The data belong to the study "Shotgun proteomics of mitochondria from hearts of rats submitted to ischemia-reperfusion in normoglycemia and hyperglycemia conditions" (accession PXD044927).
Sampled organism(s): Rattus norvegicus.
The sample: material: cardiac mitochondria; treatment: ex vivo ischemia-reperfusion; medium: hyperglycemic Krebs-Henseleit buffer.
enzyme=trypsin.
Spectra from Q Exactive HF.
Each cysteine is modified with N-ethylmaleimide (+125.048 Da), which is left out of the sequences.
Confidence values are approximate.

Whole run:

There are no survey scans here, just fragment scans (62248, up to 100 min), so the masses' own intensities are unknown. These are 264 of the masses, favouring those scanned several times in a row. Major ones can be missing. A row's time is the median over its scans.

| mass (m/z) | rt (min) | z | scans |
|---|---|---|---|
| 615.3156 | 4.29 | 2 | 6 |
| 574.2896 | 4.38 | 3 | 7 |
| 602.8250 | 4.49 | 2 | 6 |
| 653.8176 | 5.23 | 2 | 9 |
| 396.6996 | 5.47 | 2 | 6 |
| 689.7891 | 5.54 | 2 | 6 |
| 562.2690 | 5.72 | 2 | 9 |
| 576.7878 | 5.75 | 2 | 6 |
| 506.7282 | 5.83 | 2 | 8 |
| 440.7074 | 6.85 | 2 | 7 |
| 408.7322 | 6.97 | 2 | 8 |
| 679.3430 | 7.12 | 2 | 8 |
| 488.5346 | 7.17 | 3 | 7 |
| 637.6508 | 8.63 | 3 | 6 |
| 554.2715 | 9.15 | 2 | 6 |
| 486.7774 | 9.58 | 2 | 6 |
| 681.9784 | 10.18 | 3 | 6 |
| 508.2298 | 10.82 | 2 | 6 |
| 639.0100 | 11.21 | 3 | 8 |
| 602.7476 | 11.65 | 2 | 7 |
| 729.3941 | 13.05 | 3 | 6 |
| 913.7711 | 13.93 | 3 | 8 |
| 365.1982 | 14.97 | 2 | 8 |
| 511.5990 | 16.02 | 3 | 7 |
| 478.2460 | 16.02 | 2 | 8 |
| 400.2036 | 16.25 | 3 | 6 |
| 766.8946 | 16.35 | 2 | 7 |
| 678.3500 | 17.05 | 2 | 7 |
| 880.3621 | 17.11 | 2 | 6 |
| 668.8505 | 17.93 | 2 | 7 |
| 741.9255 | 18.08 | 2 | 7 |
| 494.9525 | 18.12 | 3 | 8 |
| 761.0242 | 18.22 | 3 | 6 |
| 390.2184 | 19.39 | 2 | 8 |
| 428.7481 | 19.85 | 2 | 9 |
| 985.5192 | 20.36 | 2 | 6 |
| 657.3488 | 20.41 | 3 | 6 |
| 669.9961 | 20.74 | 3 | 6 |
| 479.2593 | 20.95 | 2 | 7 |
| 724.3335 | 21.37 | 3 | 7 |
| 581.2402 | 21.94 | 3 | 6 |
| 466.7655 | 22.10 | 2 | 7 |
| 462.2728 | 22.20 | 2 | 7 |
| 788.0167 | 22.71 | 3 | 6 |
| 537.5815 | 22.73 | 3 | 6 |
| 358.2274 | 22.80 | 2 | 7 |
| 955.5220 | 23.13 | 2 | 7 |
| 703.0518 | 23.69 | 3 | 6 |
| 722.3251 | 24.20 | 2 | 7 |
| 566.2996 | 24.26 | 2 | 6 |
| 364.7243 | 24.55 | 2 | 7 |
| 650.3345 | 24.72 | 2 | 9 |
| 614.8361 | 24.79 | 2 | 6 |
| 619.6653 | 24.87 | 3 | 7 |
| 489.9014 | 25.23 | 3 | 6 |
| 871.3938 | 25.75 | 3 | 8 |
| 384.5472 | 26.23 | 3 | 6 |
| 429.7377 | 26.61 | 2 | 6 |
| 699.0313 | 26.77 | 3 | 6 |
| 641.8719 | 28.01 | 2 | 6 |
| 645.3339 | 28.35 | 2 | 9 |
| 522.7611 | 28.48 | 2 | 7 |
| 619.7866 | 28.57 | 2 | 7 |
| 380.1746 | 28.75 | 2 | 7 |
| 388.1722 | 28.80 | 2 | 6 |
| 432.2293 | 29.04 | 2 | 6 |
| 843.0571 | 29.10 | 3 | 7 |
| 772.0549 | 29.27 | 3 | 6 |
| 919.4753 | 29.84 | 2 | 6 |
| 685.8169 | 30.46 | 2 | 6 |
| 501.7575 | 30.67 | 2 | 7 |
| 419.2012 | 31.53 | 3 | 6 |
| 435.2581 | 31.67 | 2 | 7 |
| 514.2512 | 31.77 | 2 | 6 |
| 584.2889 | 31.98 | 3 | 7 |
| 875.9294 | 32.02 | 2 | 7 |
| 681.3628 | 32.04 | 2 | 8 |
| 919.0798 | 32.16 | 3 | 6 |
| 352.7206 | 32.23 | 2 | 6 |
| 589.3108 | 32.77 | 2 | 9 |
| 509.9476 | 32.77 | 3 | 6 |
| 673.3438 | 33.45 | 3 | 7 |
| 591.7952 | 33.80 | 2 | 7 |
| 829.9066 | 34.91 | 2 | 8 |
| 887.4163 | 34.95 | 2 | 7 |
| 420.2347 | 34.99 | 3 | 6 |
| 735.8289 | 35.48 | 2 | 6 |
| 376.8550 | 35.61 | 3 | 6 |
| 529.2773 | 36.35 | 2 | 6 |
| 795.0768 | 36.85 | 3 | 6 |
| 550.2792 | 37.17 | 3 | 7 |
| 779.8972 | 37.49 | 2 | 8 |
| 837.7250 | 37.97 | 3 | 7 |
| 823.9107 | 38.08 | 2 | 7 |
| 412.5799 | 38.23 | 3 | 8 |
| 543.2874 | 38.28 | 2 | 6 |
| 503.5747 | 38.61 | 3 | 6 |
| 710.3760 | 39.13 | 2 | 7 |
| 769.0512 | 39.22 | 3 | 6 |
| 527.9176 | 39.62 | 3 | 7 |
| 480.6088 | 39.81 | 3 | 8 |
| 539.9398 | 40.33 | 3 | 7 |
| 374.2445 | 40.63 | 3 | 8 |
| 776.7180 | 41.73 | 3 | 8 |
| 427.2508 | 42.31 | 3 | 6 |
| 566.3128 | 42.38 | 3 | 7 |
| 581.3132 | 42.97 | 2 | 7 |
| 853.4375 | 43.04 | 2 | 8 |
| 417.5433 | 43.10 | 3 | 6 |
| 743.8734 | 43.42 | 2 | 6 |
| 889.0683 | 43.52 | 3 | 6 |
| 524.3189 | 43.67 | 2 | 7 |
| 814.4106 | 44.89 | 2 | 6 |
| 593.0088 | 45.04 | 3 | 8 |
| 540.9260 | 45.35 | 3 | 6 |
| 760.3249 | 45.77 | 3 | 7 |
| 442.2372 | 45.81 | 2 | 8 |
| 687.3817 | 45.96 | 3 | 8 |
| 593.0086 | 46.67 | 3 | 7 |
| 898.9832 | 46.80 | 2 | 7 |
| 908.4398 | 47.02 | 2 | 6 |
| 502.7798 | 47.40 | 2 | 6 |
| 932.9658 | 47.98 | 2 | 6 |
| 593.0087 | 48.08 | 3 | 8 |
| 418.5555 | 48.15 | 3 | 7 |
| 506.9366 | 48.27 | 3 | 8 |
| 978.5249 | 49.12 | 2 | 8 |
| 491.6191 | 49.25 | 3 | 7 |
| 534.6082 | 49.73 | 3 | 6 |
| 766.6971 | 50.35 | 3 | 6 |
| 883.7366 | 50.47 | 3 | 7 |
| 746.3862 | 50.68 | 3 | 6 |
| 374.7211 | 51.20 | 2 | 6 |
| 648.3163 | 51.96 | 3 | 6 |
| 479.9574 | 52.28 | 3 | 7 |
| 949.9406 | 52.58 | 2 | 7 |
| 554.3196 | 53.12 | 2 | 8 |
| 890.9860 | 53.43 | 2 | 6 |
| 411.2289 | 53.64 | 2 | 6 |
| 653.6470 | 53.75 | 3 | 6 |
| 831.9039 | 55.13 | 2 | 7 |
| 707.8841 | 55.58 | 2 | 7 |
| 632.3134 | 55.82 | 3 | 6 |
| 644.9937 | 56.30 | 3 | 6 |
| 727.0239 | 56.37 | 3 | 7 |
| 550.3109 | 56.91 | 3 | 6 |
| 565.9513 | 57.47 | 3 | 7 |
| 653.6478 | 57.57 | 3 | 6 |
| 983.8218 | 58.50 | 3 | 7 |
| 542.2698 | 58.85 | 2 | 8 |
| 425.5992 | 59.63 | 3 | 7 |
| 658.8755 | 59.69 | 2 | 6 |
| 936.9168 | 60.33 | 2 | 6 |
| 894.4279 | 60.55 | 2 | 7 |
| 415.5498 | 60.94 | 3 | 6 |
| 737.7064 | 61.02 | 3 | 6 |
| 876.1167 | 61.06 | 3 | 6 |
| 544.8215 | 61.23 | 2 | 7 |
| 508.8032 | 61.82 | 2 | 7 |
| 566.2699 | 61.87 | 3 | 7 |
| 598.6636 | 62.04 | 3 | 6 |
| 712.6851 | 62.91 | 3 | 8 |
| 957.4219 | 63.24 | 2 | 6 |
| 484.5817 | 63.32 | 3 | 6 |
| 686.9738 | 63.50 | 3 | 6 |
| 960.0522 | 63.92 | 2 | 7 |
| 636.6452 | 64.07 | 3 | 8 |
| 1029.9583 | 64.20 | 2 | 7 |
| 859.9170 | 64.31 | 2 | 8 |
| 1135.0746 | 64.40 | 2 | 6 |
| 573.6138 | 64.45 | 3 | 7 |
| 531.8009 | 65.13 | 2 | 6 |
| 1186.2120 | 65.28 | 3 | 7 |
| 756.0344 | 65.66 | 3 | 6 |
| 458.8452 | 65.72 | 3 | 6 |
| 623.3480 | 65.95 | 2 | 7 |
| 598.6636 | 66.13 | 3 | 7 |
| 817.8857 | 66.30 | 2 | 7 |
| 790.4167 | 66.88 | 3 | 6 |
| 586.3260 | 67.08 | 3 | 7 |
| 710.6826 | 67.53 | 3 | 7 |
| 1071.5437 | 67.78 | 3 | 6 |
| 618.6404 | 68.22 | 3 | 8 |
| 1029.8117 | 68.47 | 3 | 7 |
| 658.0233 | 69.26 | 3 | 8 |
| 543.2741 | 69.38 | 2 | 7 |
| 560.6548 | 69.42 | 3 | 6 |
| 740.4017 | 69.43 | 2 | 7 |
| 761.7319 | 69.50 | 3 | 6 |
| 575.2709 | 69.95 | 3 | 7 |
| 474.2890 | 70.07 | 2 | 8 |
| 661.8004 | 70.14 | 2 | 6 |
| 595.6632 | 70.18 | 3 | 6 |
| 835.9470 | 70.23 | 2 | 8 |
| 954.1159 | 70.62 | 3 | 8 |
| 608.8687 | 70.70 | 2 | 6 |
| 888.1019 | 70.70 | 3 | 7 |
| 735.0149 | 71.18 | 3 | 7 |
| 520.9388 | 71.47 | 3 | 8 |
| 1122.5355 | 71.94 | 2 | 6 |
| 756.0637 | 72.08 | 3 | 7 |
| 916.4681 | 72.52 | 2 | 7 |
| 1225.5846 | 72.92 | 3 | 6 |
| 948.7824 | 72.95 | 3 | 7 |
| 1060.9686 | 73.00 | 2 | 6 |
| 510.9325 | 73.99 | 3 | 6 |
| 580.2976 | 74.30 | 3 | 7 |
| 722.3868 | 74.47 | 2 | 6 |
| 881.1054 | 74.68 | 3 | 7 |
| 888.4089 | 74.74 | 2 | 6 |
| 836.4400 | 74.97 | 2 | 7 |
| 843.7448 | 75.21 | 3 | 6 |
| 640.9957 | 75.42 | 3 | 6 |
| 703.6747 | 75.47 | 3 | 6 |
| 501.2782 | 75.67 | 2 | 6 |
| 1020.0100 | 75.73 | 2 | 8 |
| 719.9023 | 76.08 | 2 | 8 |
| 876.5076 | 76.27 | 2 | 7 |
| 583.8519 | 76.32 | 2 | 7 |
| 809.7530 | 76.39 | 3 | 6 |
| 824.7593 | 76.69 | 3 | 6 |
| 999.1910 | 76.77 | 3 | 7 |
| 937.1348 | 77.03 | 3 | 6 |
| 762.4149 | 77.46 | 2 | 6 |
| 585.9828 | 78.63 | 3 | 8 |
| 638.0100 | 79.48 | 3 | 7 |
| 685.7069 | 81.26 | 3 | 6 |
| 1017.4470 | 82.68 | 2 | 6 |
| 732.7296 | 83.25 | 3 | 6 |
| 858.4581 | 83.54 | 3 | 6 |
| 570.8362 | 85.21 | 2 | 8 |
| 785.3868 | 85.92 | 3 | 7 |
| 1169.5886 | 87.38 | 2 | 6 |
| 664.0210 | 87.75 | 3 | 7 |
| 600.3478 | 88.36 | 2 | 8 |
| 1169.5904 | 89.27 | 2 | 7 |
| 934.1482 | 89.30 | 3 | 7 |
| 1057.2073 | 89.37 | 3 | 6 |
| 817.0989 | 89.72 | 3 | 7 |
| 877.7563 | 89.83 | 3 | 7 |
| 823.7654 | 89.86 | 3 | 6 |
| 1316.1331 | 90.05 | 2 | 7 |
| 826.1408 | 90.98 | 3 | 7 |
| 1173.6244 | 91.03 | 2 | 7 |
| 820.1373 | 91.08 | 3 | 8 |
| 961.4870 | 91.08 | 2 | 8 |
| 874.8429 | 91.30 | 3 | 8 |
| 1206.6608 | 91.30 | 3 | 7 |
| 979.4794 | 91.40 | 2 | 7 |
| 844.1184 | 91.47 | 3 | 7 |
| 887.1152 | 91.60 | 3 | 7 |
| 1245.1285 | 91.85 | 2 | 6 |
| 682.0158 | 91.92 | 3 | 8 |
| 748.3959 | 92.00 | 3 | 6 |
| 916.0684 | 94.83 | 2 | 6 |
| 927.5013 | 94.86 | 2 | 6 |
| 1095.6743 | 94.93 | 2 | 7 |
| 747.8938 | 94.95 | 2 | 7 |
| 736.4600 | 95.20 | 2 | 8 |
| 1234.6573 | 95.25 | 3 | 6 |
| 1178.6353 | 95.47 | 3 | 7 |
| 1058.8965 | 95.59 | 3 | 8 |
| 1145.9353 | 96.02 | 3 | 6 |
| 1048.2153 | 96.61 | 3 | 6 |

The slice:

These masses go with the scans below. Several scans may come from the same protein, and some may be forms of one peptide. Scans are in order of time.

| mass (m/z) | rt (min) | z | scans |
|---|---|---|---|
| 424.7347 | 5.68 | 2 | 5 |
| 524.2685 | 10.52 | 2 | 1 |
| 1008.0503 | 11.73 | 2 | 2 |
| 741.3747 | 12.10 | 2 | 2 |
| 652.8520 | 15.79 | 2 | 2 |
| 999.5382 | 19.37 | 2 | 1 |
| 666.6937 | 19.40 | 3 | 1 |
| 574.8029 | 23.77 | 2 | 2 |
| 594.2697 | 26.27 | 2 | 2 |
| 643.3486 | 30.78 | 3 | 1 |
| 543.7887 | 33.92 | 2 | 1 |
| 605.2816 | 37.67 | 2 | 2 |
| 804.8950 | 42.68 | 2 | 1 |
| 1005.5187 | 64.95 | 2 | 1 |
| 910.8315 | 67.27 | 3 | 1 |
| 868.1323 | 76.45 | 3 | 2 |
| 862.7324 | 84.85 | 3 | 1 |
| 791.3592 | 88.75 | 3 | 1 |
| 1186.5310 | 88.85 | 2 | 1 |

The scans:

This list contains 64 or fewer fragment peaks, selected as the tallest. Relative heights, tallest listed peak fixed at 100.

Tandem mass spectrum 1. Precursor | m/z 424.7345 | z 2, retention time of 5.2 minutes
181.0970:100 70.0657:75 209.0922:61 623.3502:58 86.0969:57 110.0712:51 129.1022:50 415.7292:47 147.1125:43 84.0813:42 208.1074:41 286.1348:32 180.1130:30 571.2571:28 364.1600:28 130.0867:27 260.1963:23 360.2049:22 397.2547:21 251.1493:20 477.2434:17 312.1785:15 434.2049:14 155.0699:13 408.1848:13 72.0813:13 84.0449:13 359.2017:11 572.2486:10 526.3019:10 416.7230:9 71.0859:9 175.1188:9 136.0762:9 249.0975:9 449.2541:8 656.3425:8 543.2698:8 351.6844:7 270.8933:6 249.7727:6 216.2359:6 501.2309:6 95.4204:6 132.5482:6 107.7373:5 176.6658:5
Peak annotations: 147.11 [y1 +K], 260.20 [y2 +L], 397.25 [y3 +H], 526.30 [y4 +E], 623.35 [y5 +P], 312.18 [y5++], 351.68 [b6++], 129.10 [y1-H2O], 130.09 [y1-NH3], 208.11 [b2-H2O], 209.09 [b2-NH3], 434.20 [b4-H2O], 571.26 [b5-H2O], 572.25 [b5-NH3], 286.13 [b5-H2O++], 415.73 [p-H2O++], 251.15 [int HL], 364.16 [int PEH], 477.24 [int PEHL], 70.07 [immonium P], 84.04 [immonium E-H2O], 84.08 [immonium K-NH3], 86.10 [immonium L/I], 110.07 [immonium H]
Ranking:
#1 QPPEHLK (98%)
From: NADH dehydrogenase [ubiquinone] iron-sulfur protein 3, mitochondrial (Ndufs3, D3ZG43)

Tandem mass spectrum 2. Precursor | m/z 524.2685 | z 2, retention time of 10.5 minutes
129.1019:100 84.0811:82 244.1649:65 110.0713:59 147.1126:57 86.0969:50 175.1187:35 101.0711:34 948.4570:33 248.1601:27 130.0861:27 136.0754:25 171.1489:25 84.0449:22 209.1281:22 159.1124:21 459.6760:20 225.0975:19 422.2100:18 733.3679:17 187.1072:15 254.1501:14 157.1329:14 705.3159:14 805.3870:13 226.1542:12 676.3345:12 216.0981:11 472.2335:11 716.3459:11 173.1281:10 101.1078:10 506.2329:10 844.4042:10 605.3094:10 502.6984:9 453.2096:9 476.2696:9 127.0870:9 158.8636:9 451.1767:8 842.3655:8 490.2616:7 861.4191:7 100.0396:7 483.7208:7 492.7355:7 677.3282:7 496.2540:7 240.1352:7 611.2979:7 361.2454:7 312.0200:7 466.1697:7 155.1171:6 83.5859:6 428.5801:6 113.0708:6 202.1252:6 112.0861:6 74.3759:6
Peak annotations: 147.11 [y1 +K], 248.16 [y2 +T], 361.25 [y3 +I], 476.27 [y4 +D], 605.31 [y5 +E], 733.37 [y6 +Q], 861.42 [y7 +Q], 948.46 [y8 +S], 187.11 [b2 +VS], 129.10 [y1-H2O], 130.09 [y1-NH3], 716.35 [y6-NH3], 844.40 [y7-NH3], 422.21 [y7-H2O++], 159.11 [a2], 84.04 [immonium E-H2O], 84.08 [immonium K-NH3], 86.10 [immonium L/I], 101.07 [immonium Q], 101.11 [immonium K]
Ranking:
#1 VSQQEDITK (99%)
From: Inositol monophosphatase 1 (Impa1, P97697)

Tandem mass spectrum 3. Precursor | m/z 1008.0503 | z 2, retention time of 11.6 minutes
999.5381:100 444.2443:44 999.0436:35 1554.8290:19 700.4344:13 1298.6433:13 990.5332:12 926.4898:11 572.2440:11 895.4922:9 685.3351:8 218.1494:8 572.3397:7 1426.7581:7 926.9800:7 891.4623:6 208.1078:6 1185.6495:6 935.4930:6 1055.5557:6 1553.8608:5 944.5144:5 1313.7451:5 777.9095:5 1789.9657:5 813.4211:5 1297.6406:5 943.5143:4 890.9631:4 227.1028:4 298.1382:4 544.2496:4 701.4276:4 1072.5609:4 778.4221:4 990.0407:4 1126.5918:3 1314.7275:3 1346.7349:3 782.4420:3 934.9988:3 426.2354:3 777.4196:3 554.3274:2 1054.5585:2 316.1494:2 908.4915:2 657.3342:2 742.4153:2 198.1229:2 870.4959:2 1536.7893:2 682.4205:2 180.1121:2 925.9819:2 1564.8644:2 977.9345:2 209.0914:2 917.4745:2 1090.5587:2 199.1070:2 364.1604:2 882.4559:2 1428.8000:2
Against scan 1, this peptide measures about 1166.63 Da heavier. Shifted by that mass, divided by the ion's charge: scan 1's b6++ to 935.00 (b17++ here), y1 to 1313.75 (y12 here), y5 to 1789.97 (y16 here), y5++ to 895.49 (y16++ here).
Peak annotations: 218.15 [y2 +AK], 444.24 [y4 +PE], 572.34 [y5 +K], 700.43 [y6 +K], 943.51 [y9 +AGD], 1185.65 [y11 +LE], 1313.75 [y12 +K], 782.44 [y14++ +HL], 1789.97 [y16 +PE], 895.49 [y16++], 1072.56 [b9], 935.00 [b17++], 426.24 [y4-H2O], 554.33 [y5-H2O], 682.42 [y6-H2O], 926.49 [y9-NH3], 935.49 [y17-NH3++], 208.11 [b2-H2O], 209.09 [b2-NH3], 572.24 [b5-NH3], 685.34 [b6-NH3], 813.42 [b7-NH3], 1054.56 [b9-H2O], 1055.56 [b9-NH3], 1126.59 [b10-NH3], 1297.64 [b12-H2O], 1298.64 [b12-NH3], 1426.76 [b13-NH3], 1553.86 [b14-H2O], 1554.83 [b14-NH3], 777.42 [b14-H2O++], 777.91 [b14-NH3++], 890.96 [b16-NH3++], 925.98 [b17-H2O++], 198.12 [a2], 999.04 [p-H2O++], 999.54 [p-NH3++], 199.11 [int PE-CO], 227.10 [int PE], 298.14 [int PEA], 364.16 [int PEH], 891.46 [b16-NH3++ isotope], 944.51 [y9 isotope]
Ranking:
#1 QPPEHLKLEAGDKKPEAK (99%)
From: NADH dehydrogenase [ubiquinone] iron-sulfur protein 3, mitochondrial (Ndufs3, D3ZG43)

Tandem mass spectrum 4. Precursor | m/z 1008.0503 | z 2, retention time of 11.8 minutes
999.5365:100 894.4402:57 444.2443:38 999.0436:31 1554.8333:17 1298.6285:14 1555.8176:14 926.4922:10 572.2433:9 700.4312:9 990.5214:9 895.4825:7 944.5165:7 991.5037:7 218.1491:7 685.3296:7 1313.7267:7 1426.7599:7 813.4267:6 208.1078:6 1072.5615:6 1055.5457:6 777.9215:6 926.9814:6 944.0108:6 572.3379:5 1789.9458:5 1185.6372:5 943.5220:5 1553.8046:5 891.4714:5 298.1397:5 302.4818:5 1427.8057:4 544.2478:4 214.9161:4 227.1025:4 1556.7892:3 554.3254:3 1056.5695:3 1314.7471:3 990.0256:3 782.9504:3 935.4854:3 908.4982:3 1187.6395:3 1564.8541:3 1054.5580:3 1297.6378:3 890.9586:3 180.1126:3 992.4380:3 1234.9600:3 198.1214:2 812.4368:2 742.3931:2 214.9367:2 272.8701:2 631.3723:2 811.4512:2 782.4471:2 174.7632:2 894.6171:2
Same precursor as scan 3 and at about the same time. Recurring here: scan 3's y4, y5, y6, y11, y12, y14++, y16 and y16++.
Peak annotations: 218.15 [y2 +AK], 444.24 [y4 +PE], 572.34 [y5 +K], 700.43 [y6 +K], 1185.64 [y11], 1313.73 [y12 +K], 782.45 [y14++ +HL], 1789.95 [y16 +PE], 895.48 [y16++], 944.01 [y17++ +P], 943.52 [b8], 1072.56 [b9 +E], 554.33 [y5-H2O], 935.49 [y17-NH3++], 208.11 [b2-H2O], 572.24 [b5-NH3], 685.33 [b6-NH3], 812.44 [b7-H2O], 813.43 [b7-NH3], 926.49 [b8-NH3], 1054.56 [b9-H2O], 1055.55 [b9-NH3], 1297.64 [b12-H2O], 1298.63 [b12-NH3], 1426.76 [b13-NH3], 1553.80 [b14-H2O], 1554.83 [b14-NH3], 777.92 [b14-NH3++], 890.96 [b16-NH3++], 198.12 [a2], 999.04 [p-H2O++], 999.54 [p-NH3++], 227.10 [int PE], 298.14 [int PEA], 782.95 [y14++ isotope], 944.52 [y17++ isotope]
Ranking:
#1 QPPEHLKLEAGDKKPEAK (99%)
From: NADH dehydrogenase [ubiquinone] iron-sulfur protein 3, mitochondrial (Ndufs3, D3ZG43)

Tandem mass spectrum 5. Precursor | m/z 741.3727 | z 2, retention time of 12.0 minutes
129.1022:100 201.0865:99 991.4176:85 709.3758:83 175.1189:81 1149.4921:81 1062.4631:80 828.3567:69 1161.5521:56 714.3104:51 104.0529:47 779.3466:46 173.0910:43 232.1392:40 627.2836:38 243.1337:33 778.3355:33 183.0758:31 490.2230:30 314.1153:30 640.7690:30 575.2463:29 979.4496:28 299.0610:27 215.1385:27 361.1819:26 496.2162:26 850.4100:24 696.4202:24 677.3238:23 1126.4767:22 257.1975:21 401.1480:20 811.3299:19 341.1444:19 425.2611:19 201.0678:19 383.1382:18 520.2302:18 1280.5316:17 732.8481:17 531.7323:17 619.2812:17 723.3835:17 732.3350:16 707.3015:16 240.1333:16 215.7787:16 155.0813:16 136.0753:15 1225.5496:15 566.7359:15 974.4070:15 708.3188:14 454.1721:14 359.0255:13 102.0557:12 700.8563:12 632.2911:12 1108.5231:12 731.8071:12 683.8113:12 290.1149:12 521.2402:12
Peak annotations: 175.12 [y1 +R], 632.29 [y5], 850.41 [y7 +AF], 979.45 [y8 +E], 490.22 [y8++], 1126.48 [y9 +M(ox)], 1225.55 [y10 +V], 677.32 [y11++ +K], 257.20 [b2 +KK], 1161.55 [b10-NH3], 709.38 [p-CH4SO++], 732.85 [p-NH3++], 102.06 [immonium E], 104.05 [immonium M]
Ranking:
#1 KKVM(ox)EAFEQAER (99%)
From: 2-oxoisovalerate dehydrogenase subunit alpha, mitochondrial (Bckdha, P11960)
Probable second peptide in the scan: EAMSAYNSHEEGR (2+, m/z 740.81): 201.09 [b2], 232.14 [y2], 361.18 [y3], 627.28 [y5], 714.31 [y6], 828.36 [y7], 991.42 [y8], 1062.46 [y9], 1149.49 [y10], 1280.53 [y11]

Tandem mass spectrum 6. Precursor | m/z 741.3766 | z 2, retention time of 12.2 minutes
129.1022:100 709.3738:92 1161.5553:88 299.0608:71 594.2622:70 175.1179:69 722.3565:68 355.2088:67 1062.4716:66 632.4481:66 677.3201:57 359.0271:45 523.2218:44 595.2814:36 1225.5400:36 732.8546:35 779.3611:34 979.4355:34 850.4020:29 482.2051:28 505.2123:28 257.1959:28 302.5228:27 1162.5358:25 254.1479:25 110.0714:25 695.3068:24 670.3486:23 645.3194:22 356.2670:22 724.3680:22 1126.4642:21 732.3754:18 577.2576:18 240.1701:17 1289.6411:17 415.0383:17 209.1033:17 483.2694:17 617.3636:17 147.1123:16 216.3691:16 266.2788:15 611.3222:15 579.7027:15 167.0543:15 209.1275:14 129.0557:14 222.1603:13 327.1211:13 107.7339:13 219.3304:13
The same precursor as scan 5 and at about the same time. Recurring here: scan 5's b2, y1, y7, y8, y9, y10 and y11++.
Peak annotations: 175.12 [y1 +R], 779.36 [y6], 850.40 [y7 +A], 979.44 [y8 +E], 1126.46 [y9 +M(ox)], 1225.54 [y10 +V], 677.32 [y11++ +K], 257.20 [b2 +KK], 356.27 [b3 +V], 1062.47 [y9-CH4SO], 1289.64 [y11-CH4SO], 240.17 [b2-NH3], 1161.56 [b10-NH3], 645.32 [b11-H2O++], 709.37 [p-CH4SO++], 732.38 [p-H2O++], 732.85 [p-NH3++]
Ranking:
#1 KKVM(ox)EAFEQAER (99%)
From: 2-oxoisovalerate dehydrogenase subunit alpha, mitochondrial (Bckdha, P11960)

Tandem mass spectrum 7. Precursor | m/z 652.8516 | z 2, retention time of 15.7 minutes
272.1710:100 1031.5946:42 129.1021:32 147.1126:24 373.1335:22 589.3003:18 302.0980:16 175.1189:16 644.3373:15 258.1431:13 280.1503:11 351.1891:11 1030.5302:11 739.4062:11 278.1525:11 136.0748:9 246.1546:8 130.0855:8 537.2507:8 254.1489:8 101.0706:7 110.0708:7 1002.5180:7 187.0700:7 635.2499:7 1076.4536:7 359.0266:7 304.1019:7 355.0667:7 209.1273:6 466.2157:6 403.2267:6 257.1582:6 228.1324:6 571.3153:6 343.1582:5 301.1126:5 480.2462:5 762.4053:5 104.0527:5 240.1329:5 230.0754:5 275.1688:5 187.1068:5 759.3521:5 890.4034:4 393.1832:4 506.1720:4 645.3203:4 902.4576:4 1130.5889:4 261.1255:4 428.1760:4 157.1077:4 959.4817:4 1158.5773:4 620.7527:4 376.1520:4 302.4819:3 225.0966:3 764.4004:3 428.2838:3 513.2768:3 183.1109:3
Peak annotations: 147.11 [y1 +K], 275.17 [y2 +Q], 403.23 [y4 +GA], 571.32 [b5], 739.41 [b7 +PA], 902.46 [b8 +Y], 959.48 [b9 +G], 480.25 [b9++], 1030.53 [b10 +A], 1158.58 [b11 +Q], 129.10 [y1-H2O], 130.09 [y1-NH3], 257.16 [y2-H2O], 258.14 [y2-NH3], 1130.59 [y11-H2O], 644.34 [p-NH3++], 101.07 [immonium Q], 136.07 [immonium Y]
Ranking:
#1 RAEITPAYGAQK (99%)
From: Growth hormone-inducible transmembrane protein (Ghitm, Q5XIA8)

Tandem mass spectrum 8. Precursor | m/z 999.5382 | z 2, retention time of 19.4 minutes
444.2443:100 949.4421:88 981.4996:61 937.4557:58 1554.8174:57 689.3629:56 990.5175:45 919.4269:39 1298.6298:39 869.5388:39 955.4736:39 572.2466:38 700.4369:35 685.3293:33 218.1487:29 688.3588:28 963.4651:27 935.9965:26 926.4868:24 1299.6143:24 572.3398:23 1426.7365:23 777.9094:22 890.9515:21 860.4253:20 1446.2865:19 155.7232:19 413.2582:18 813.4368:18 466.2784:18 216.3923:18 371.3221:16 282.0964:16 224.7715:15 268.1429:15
Relative to scan 3, this peptide measures about 17.02 Da lighter. Recurring here: that scan's y2, y4, y5 and y6. Moved by the same mass, divided by the ion's charge: scan 3's b17++ to 926.49.
Peak annotations: 218.15 [y2 +AK], 444.24 [y4 +PE], 572.34 [y5 +K], 700.44 [y6 +K], 572.25 [b5], 685.33 [b6 +L], 813.44 [b7 +K], 1298.63 [b12], 1426.74 [b13 +K], 1554.82 [b14 +K], 777.91 [b14++], 890.95 [b16++ +PE], 926.49 [b17++ +A], 990.52 [p-H2O++]
Ranking:
#1 (pyro)-QPPEHLKLEAGDKKPEAK (90%)
From: NADH dehydrogenase [ubiquinone] iron-sulfur protein 3, mitochondrial (Ndufs3, D3ZG43)

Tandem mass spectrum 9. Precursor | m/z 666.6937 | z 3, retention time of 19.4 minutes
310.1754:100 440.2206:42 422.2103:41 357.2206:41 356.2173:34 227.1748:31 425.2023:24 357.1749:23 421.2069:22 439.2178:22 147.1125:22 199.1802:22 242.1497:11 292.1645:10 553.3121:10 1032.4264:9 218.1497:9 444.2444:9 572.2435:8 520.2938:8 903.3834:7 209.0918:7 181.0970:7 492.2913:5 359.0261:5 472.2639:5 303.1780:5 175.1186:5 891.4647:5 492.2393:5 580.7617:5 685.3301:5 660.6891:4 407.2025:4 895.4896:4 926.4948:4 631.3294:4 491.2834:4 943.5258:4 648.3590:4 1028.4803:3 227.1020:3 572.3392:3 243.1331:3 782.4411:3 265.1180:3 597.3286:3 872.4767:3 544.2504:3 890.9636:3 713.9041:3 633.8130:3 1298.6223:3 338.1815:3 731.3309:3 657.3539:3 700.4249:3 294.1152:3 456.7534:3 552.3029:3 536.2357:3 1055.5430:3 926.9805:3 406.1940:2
The same neutral mass as scan 8, at another charge and at about the same time. Shared peaks include that scan's b5, b6, b12, b16++, y2, y4, y5 and y6.
Peak annotations: 147.11 [y1 +K], 218.15 [y2 +A], 444.24 [y4 +PE], 572.34 [y5 +K], 700.42 [y6 +K], 872.48 [y8 +GD], 943.53 [y9 +A], 472.26 [y9++], 713.90 [y13++], 782.44 [y14++ +H], 895.49 [y16++ +PE], 597.33 [y16+++], 209.09 [b2 +(pyro)-QP], 572.24 [b5 +PEH], 685.33 [b6 +L], 926.49 [b8 +KL], 1055.54 [b9 +E], 1298.62 [b12 +AGD], 890.96 [b16++], 648.36 [y12-H2O++], 181.10 [a2], 544.25 [a5], 660.69 [p-H2O+++], 891.46 [b16++ isotope]
Ranking:
#1 (pyro)-QPPEHLKLEAGDKKPEAK (99%)
From: NADH dehydrogenase [ubiquinone] iron-sulfur protein 3, mitochondrial (Ndufs3, D3ZG43)

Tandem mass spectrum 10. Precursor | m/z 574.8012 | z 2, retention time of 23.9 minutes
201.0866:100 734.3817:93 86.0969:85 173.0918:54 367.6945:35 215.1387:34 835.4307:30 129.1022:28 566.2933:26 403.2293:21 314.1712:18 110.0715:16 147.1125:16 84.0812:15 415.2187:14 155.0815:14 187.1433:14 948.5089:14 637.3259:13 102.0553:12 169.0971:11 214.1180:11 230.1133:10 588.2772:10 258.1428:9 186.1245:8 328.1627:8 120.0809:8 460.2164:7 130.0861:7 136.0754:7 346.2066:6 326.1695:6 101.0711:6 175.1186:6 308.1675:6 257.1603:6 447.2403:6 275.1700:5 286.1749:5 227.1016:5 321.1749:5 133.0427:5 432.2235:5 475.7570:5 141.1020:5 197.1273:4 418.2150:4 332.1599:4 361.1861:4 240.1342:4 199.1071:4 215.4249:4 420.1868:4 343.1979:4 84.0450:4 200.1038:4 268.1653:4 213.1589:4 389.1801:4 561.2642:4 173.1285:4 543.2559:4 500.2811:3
Against scan 7, the neutral mass is about 156.10 Da lighter. Shared peaks include that scan's y1, y2 and y4. Shifted by that mass: that scan's b5 to 415.22 (b4 here).
Peak annotations: 147.11 [y1 +K], 275.17 [y2 +Q], 346.21 [y3 +A], 403.23 [y4 +G], 566.29 [y5 +Y], 637.33 [y6 +A], 734.38 [y7 +P], 367.69 [y7++], 835.43 [y8 +T], 418.22 [y8++], 948.51 [y9 +I], 201.09 [b2 +AE], 314.17 [b3 +I], 415.22 [b4 +T], 129.10 [y1-H2O], 130.09 [y1-NH3], 257.16 [y2-H2O], 258.14 [y2-NH3], 173.09 [a2], 286.17 [a3], 141.10 [int PA-CO], 169.10 [int PA], 187.14 [int IT-CO], 197.13 [int IT-H2O], 199.11 [int TP], 200.10 [int AQ], 215.14 [int IT], 332.16 [int PAY], 389.18 [int PAYG], 420.19 [int YGAQ], 460.22 [int PAYGA], 588.28 [int PAYGAQ], 84.05 [immonium E-H2O], 84.08 [immonium K-NH3], 86.10 [immonium L/I], 101.07 [immonium Q], 102.06 [immonium E], 136.08 [immonium Y]
Ranking:
#1 AEITPAYGAQK (99%)
From: Growth hormone-inducible transmembrane protein (Ghitm, Q5XIA8)

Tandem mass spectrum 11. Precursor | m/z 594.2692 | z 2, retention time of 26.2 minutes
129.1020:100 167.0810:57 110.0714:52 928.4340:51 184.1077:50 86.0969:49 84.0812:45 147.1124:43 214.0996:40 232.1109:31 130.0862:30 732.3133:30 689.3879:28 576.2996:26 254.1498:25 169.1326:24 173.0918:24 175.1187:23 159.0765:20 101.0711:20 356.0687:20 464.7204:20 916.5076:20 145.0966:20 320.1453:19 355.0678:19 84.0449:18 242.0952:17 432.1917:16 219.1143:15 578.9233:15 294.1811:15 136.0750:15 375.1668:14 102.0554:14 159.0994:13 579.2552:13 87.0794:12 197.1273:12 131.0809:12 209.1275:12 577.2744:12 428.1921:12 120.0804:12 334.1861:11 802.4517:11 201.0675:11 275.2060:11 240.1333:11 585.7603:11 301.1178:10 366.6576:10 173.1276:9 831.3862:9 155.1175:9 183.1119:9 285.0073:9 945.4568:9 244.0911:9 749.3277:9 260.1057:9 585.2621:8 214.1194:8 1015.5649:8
Peak annotations: 147.11 [y1 +K], 375.17 [y2 +C], 432.19 [y3 +G], 732.31 [y5 +HY], 366.66 [y5++], 831.39 [y6 +V], 928.43 [y7 +P], 464.72 [y7++], 260.11 [b2 +QM], 129.10 [y1-H2O], 130.09 [y1-NH3], 242.10 [b2-H2O], 101.07 [a1], 232.11 [a2], 585.26 [p-H2O++], 585.76 [p-NH3++], 334.19 [int PVH], 84.04 [immonium Q-NH3], 84.08 [immonium K-NH3], 110.07 [immonium H], 136.08 [immonium Y]
Ranking:
#1 QMPVHYGCK (99%)
From: 2-oxoisovalerate dehydrogenase subunit alpha, mitochondrial (Bckdha, P11960)

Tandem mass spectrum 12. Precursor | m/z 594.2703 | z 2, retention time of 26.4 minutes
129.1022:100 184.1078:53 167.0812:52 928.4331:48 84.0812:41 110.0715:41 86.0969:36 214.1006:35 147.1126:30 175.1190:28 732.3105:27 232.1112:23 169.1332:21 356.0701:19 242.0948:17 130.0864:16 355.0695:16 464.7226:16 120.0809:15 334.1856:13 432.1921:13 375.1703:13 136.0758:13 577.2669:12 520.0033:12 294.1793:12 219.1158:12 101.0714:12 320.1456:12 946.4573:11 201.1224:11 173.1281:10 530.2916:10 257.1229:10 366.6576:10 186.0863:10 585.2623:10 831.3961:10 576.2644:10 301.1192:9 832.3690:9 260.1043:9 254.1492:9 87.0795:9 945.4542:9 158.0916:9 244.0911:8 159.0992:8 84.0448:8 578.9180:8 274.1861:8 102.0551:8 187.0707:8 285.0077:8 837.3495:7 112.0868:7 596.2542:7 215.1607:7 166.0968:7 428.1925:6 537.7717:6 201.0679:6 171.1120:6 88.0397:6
Same precursor as scan 11 and at about the same time. The peaks in common include scan 11's y1, y2, y3, y5, y5++, y6, y7 and y7++.
Peak annotations: 147.11 [y1 +K], 375.17 [y2 +C], 432.19 [y3 +G], 732.31 [y5 +HY], 366.66 [y5++], 831.40 [y6 +V], 928.43 [y7 +P], 464.72 [y7++], 260.10 [b2 +QM], 129.10 [y1-H2O], 130.09 [y1-NH3], 242.09 [b2-H2O], 576.26 [b5-NH3], 101.07 [a1], 232.11 [a2], 585.26 [p-H2O++], 334.19 [int PVH], 84.04 [immonium Q-NH3], 84.08 [immonium K-NH3], 110.07 [immonium H], 136.08 [immonium Y]
Ranking:
#1 QMPVHYGCK (99%)
From: 2-oxoisovalerate dehydrogenase subunit alpha, mitochondrial (Bckdha, P11960)

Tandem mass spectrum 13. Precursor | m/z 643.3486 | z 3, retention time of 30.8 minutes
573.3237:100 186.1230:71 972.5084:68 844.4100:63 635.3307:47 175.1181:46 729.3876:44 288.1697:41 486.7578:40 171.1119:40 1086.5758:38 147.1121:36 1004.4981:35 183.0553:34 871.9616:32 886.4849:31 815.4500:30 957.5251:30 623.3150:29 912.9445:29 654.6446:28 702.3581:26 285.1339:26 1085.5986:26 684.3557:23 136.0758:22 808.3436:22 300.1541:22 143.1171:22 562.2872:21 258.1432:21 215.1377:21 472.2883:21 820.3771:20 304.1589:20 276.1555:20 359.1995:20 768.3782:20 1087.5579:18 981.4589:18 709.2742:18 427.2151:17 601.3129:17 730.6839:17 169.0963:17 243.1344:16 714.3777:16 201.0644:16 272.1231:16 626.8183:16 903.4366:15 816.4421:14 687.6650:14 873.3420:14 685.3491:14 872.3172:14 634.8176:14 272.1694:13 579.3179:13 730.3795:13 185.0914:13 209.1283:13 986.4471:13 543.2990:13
Peak annotations: 147.11 [y1 +K], 276.16 [y2 +E], 573.32 [y5 +PSL], 815.45 [y7 +LE], 886.48 [y8 +A], 957.53 [y9 +A], 1086.58 [y10 +E], 871.96 [y16++], 186.12 [b2 +GK], 714.38 [b7], 258.14 [y2-H2O], 684.36 [y6-H2O], 169.10 [b2-NH3], 272.12 [int EAA], 427.22 [int LEPS]
Ranking:
#1 GKTGQELKEAALEPSLEK (99%)
From: Growth hormone-inducible transmembrane protein (Ghitm, Q5XIA8)

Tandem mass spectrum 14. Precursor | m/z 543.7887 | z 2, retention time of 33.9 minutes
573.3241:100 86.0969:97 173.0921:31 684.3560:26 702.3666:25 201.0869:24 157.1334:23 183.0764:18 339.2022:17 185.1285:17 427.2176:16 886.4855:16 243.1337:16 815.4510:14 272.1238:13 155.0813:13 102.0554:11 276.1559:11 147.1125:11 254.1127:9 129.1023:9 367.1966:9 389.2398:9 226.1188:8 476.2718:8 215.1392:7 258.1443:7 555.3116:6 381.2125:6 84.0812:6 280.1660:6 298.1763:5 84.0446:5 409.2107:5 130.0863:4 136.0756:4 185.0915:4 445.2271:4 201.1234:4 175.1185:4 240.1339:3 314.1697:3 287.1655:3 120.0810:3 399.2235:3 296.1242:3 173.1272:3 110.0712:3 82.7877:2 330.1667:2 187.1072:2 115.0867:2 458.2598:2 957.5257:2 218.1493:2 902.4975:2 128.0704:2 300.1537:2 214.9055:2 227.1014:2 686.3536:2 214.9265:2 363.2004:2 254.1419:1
Against scan 13, this peptide measures about 841.46 Da lighter. The peaks in common include that scan's y1, y2, y5, y7, y8 and y9.
Peak annotations: 147.11 [y1 +K], 276.16 [y2 +E], 389.24 [y3 +L], 476.27 [y4 +S], 573.32 [y5 +P], 287.17 [y5++], 702.37 [y6 +E], 815.45 [y7 +L], 886.49 [y8 +A], 957.53 [y9 +A], 201.09 [b2 +EA], 272.12 [b3 +A], 129.10 [y1-H2O], 130.09 [y1-NH3], 258.14 [y2-H2O], 458.26 [y4-H2O], 555.31 [y5-H2O], 684.36 [y6-H2O], 399.22 [y7-H2O++], 183.08 [b2-H2O], 254.11 [b3-H2O], 367.20 [b4-H2O], 102.06 [a1], 173.09 [a2], 157.13 [int AL-CO], 173.13 [int SL-CO], 185.09 [int PS], 185.13 [int AL], 201.12 [int SL], 215.14 [int LE-CO], 227.10 [int EP], 243.13 [int LE], 280.17 [int PSL-H2O], 298.18 [int PSL], 314.17 [int ALE], 330.17 [int SLE], 427.22 [int LEPS], 84.04 [immonium E-H2O], 84.08 [immonium K-NH3], 86.10 [immonium L/I]
Ranking:
#1 EAALEPSLEK (99%)
From: Growth hormone-inducible transmembrane protein (Ghitm, Q5XIA8)

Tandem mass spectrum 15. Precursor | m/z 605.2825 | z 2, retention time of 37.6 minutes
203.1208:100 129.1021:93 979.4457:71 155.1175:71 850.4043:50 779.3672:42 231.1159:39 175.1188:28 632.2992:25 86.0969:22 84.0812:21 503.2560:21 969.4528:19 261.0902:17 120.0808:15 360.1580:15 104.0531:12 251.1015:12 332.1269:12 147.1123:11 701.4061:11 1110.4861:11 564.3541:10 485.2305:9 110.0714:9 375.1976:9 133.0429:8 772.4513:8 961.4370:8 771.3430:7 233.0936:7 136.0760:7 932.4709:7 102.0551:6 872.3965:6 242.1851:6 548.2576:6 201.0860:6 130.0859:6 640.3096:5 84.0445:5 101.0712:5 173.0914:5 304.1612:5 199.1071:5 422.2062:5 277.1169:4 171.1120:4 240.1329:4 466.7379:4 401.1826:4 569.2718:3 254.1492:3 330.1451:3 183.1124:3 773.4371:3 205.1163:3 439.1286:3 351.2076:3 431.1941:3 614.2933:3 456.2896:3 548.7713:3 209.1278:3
Relative to scan 5, the neutral mass is about 272.18 Da lighter. Shared peaks include that scan's y1, y5, y7 and y8.
Peak annotations: 175.12 [y1 +R], 304.16 [y2 +E], 375.20 [y3 +A], 503.26 [y4 +Q], 632.30 [y5 +E], 779.37 [y6 +F], 850.40 [y7 +A], 979.45 [y8 +E], 1110.49 [y9 +M], 231.12 [b2 +VM], 360.16 [b3 +E], 431.19 [b4 +A], 614.29 [y5-H2O], 961.44 [y8-H2O], 203.12 [a2], 173.09 [int EA-CO], 201.09 [int EA], 233.09 [int ME-CO], 261.09 [int ME], 277.12 [int FE], 332.13 [int MEA], 84.04 [immonium E-H2O], 101.07 [immonium Q], 102.06 [immonium E], 104.05 [immonium M], 120.08 [immonium F]
Ranking:
#1 VMEAFEQAER (99%)
From: 2-oxoisovalerate dehydrogenase subunit alpha, mitochondrial (Bckdha, P11960)

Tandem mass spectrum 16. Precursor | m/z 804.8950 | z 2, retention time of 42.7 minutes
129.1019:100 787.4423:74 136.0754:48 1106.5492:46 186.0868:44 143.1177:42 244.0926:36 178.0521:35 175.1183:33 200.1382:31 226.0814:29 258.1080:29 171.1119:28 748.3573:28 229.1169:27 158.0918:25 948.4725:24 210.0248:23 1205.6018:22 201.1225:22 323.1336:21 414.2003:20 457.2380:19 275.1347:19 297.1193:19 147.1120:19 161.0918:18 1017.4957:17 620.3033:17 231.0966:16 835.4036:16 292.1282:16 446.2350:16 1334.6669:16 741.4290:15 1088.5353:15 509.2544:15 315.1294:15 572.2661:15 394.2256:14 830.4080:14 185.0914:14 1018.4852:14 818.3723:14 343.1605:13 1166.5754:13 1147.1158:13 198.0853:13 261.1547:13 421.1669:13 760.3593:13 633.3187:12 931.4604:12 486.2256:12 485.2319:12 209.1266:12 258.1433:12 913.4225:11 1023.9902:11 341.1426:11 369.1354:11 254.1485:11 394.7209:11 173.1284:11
Peak annotations: 161.09 [y2 +AA], 275.13 [y3 +N], 200.14 [b2 +AK], 457.24 [b4 +QE], 620.30 [b5 +Y], 748.36 [b6 +Q], 835.40 [b7 +S], 948.47 [b8 +L], 1106.55 [b10 +SA], 1205.60 [b11 +V], 1334.67 [b12 +E], 760.36 [b14++ +NA], 258.11 [y3-NH3], 485.23 [y5-H2O], 486.23 [y5-NH3], 818.37 [b7-NH3], 931.46 [b8-NH3], 1017.50 [b9-H2O], 1018.49 [b9-NH3], 509.25 [b9-H2O++], 1088.54 [b10-H2O], 258.14 [int SAV], 297.12 [int ENA-H2O], 315.13 [int ENA], 343.16 [int VEN], 414.20 [int AVEN], 421.17 [int QEY], 136.08 [immonium Y]
Ranking:
#1 AKQEYQSLSAVENAA (99%)
From: Small ribosomal subunit protein mS27 (Mrps27, D4A3E8)

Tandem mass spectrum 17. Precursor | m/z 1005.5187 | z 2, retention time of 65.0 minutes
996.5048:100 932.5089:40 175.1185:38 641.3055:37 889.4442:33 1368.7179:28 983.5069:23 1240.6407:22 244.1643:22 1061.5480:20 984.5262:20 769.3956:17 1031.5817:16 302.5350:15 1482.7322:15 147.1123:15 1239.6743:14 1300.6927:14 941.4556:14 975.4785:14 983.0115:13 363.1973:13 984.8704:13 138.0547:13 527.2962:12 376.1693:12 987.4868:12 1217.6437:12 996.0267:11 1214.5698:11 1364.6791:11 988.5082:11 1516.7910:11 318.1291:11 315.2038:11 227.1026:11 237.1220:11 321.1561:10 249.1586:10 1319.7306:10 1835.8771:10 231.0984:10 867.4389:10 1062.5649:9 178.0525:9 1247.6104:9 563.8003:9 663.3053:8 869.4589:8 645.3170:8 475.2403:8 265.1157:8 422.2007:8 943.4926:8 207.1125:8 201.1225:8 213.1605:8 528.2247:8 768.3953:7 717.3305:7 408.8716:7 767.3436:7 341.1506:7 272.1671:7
Peak annotations: 175.12 [y1 +R], 641.31 [y5], 996.50 [y8 +LIE], 1240.64 [y10 +PF], 1482.73 [y12 +NQ], 527.30 [b5], 769.40 [b7 +NQ], 563.80 [b10++ +PFL], 1239.67 [b11 +I], 1368.72 [b12 +E], 321.16 [y2-NH3], 422.20 [y3-NH3], 1835.88 [y16-NH3]
Ranking:
#1 RAVAENQPFLIEAMTYR as its M+1 isotope (90%)
From: 2-oxoisovalerate dehydrogenase subunit alpha, mitochondrial (Bckdha, P11960)

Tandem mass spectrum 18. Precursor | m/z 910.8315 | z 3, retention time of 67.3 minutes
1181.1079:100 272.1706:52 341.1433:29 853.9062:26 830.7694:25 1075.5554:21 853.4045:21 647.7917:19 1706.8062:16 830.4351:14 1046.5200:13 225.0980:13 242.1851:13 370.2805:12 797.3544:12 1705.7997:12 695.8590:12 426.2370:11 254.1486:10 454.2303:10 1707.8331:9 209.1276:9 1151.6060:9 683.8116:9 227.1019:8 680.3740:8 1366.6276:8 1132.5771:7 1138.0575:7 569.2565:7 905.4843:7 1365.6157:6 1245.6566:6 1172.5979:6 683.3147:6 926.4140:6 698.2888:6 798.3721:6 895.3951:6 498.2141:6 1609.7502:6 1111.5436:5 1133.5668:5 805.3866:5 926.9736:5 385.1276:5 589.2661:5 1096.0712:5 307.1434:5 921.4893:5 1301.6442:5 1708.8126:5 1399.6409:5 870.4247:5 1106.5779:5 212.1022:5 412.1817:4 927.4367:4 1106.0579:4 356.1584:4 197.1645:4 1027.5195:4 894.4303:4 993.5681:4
Peak annotations: 695.86 [y11++], 870.42 [y14++ +FSD], 926.97 [y15++ +L], 1075.56 [y18++ +PSL], 1132.58 [y19++ +N], 1181.11 [y20++ +P], 830.44 [y21+++ +K], 242.19 [b2 +KL], 370.28 [b3 +K], 1172.60 [y20-NH3++], 921.49 [b16-H2O++], 830.77 [y21+++ isotope]
Ranking:
#1 KLKPNPSLLFSDVYQEMPAQLRR (90%)
From: 2-oxoisovalerate dehydrogenase subunit alpha, mitochondrial (Bckdha, P11960)

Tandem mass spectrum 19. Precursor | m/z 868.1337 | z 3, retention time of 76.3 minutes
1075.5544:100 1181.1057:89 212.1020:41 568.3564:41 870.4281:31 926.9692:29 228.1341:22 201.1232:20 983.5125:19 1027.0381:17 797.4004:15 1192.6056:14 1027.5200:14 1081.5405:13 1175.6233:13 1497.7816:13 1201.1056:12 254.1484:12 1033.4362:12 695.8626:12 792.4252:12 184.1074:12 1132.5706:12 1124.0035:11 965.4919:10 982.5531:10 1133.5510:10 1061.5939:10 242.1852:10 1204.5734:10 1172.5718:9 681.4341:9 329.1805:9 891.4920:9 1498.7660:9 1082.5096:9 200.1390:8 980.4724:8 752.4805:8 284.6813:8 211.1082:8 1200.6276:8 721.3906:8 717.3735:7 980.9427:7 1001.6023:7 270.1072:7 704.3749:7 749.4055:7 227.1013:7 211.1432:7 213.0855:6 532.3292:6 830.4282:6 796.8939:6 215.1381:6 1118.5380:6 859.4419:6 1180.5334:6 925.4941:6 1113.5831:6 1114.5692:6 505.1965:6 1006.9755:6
Against scan 18, the neutral mass is about 128.09 Da lighter. Recurring here: that scan's y11++, y14++, y15++, y18++, y19++ and y20++. Moved by the same mass: that scan's b3 to 242.19 (b2 here).
Peak annotations: 695.86 [y11++], 796.89 [y13++ +SD], 870.43 [y14++ +F], 926.97 [y15++ +L], 983.51 [y16++ +L], 1075.55 [y18++ +PS], 1132.57 [y19++ +N], 1181.11 [y20++ +P], 242.19 [b2 +LK]
Ranking:
#1 LKPNPSLLFSDVYQEMPAQLRR (90%)
From: 2-oxoisovalerate dehydrogenase subunit alpha, mitochondrial (Bckdha, P11960)

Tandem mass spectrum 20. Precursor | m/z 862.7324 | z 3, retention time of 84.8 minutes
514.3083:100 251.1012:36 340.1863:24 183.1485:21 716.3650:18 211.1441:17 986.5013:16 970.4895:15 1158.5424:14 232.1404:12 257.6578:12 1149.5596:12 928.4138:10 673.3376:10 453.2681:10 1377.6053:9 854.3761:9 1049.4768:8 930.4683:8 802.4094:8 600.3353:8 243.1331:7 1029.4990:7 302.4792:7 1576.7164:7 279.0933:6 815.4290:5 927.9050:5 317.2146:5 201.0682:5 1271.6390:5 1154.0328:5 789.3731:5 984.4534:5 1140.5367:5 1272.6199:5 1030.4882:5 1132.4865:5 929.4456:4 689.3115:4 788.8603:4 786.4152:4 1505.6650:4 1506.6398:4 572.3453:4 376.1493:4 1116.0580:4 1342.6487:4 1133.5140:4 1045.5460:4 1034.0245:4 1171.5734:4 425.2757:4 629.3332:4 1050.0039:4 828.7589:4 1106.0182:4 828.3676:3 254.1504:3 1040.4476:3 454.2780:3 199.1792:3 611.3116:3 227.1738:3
Peak annotations: 232.14 [y2 +GR], 514.31 [y5 +PGK], 257.66 [y5++], 629.33 [y6 +D], 716.37 [y7 +S], 815.43 [y8 +V], 986.50 [y10 +GN], 1149.56 [y11 +Y], 1377.61 [y12 +C], 689.31 [y12++], 1505.67 [y13 +Q], 1576.72 [y14 +A], 788.86 [y14++], 854.38 [y15++ +M], 927.91 [y16++ +F], 984.45 [y17++ +L], 1154.03 [y20++ +PLE], 279.09 [b2 +DY], 376.15 [b3 +P], 1040.45 [y18-NH3++], 251.10 [a2], 183.15 [int PL-CO], 211.14 [int PL], 243.13 [int LE], 340.19 [int PLE], 453.27 [int PLEL], 600.34 [int PLELF], 928.41 [y16++ isotope]
Ranking:
#1 DYPLELFMAQCYGNVSDPGKGR as its M+1 isotope (99%)
From: 2-oxoisovalerate dehydrogenase subunit alpha, mitochondrial (Bckdha, P11960)

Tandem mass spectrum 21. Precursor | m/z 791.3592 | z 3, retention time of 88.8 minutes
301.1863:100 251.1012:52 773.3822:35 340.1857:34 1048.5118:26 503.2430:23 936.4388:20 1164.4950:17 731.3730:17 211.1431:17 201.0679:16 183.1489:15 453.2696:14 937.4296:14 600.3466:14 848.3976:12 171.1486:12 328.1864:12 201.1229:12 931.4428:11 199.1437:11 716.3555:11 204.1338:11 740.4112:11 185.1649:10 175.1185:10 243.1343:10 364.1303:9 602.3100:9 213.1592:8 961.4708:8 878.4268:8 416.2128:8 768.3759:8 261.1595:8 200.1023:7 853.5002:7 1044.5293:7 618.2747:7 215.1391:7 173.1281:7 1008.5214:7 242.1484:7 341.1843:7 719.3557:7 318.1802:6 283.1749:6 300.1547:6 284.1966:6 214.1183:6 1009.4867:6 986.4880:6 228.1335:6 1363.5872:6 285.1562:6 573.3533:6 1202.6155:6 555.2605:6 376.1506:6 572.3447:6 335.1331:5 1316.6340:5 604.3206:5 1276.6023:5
Peak annotations: 204.13 [y2 +GK], 301.19 [y3 +P], 416.21 [y4 +D], 503.24 [y5 +S], 602.31 [y6 +V], 716.36 [y7 +N], 773.38 [y8 +G], 936.44 [y9 +Y], 1164.50 [y10 +C], 1363.59 [y12 +AQ], 376.15 [b3 +DYP], 618.27 [b5 +LE], 878.43 [b7 +LF], 283.17 [y3-H2O], 251.10 [a2], 183.15 [int PL-CO], 200.10 [int AQ], 211.14 [int PL], 214.12 [int NV], 215.14 [int LE-CO], 243.13 [int LE], 261.16 [int LF], 335.13 [int YGN], 340.19 [int PLE], 453.27 [int PLEL], 731.37 [int PLELFM]
Ranking:
#1 DYPLELFMAQCYGNVSDPGK (99%)
From: 2-oxoisovalerate dehydrogenase subunit alpha, mitochondrial (Bckdha, P11960)

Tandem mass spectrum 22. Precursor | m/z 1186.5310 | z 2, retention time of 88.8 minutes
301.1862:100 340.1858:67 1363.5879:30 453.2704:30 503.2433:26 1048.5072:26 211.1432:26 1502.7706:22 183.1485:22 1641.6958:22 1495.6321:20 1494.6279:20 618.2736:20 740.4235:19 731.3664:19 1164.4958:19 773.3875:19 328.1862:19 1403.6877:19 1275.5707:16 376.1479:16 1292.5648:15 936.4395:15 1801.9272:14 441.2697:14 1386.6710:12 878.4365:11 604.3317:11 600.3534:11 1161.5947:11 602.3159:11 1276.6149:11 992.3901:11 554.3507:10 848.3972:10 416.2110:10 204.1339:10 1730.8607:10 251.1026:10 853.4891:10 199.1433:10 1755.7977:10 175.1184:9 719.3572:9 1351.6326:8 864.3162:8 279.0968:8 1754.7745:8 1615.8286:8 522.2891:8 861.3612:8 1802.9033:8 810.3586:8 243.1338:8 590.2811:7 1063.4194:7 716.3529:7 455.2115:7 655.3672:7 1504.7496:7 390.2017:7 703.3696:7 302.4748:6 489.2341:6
Same neutral mass as scan 21, at another charge and at about the same time. The peaks in common include that scan's y4, y5, y6, y7, y8, y9, y10 and y12.
Peak annotations: 204.13 [y2 +GK], 301.19 [y3 +P], 416.21 [y4 +D], 503.24 [y5 +S], 602.32 [y6 +V], 716.35 [y7 +N], 773.39 [y8 +G], 936.44 [y9 +Y], 1164.50 [y10 +C], 1292.56 [y11 +Q], 1363.59 [y12 +A], 1494.63 [y13 +M], 1641.70 [y14 +F], 1754.77 [y15 +L], 279.10 [b2 +DY], 376.15 [b3 +P], 489.23 [b4 +L], 618.27 [b5 +E], 731.37 [b6 +L], 878.44 [b7 +F], 251.10 [a2], 590.28 [a5], 183.15 [int PL-CO], 211.14 [int PL], 243.13 [int LE], 340.19 [int PLE], 390.20 [int ELF], 453.27 [int PLEL], 1495.63 [y13 isotope]
Ranking:
#1 DYPLELFMAQCYGNVSDPGK (99%)
From: 2-oxoisovalerate dehydrogenase subunit alpha, mitochondrial (Bckdha, P11960)

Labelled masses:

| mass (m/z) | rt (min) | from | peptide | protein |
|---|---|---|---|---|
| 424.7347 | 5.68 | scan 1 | QPPEHLK | Ndufs3 |
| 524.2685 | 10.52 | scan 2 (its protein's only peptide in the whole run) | VSQQEDITK | Impa1 (rests on one peptide) |
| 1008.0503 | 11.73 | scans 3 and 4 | QPPEHLKLEAGDKKPEAK | Ndufs3 |
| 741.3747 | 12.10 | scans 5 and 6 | KKVM(ox)EAFEQAER | Bckdha |
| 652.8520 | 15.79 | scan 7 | RAEITPAYGAQK | Ghitm |
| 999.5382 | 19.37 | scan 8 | (pyro)-QPPEHLKLEAGDKKPEAK | Ndufs3 |
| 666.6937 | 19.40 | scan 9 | (pyro)-QPPEHLKLEAGDKKPEAK | Ndufs3 |
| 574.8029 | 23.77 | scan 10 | AEITPAYGAQK | Ghitm |
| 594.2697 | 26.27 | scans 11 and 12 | QMPVHYGCK | Bckdha |
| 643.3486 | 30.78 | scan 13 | GKTGQELKEAALEPSLEK | Ghitm |
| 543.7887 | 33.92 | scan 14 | EAALEPSLEK | Ghitm |
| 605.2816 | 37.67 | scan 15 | VMEAFEQAER | Bckdha |
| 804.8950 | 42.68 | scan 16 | AKQEYQSLSAVENAA | Mrps27 |
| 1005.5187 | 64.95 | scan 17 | RAVAENQPFLIEAMTYR as its M+1 isotope | Bckdha |
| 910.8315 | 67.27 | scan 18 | KLKPNPSLLFSDVYQEMPAQLRR | Bckdha |
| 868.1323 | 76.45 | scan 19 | LKPNPSLLFSDVYQEMPAQLRR | Bckdha |
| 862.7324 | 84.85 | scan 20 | DYPLELFMAQCYGNVSDPGKGR as its M+1 isotope | Bckdha |
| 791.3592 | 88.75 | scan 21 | DYPLELFMAQCYGNVSDPGK | Bckdha |
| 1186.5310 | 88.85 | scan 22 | DYPLELFMAQCYGNVSDPGK | Bckdha |

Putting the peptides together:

- Scans 1, 3, 4, 8 and 9: 2 peptides of NADH dehydrogenase [ubiquinone] iron-sulfur protein 3, mitochondrial (Ndufs3, D3ZG43). These scans cover residues 328-345 of its 345 residues.
- Scans 5, 6, 11, 12, 15, 17, 18, 19, 20, 21 and 22: 8 peptides of 2-oxoisovalerate dehydrogenase subunit alpha, mitochondrial (Bckdha, P11960). These scans cover residues 164-194, 312-328 and 384-418 of its 441 residues.
- Scans 7, 10, 13 and 14: 4 peptides of Growth hormone-inducible transmembrane protein (Ghitm, Q5XIA8). These scans cover residues 57-74 and 302-313 of its 346 residues.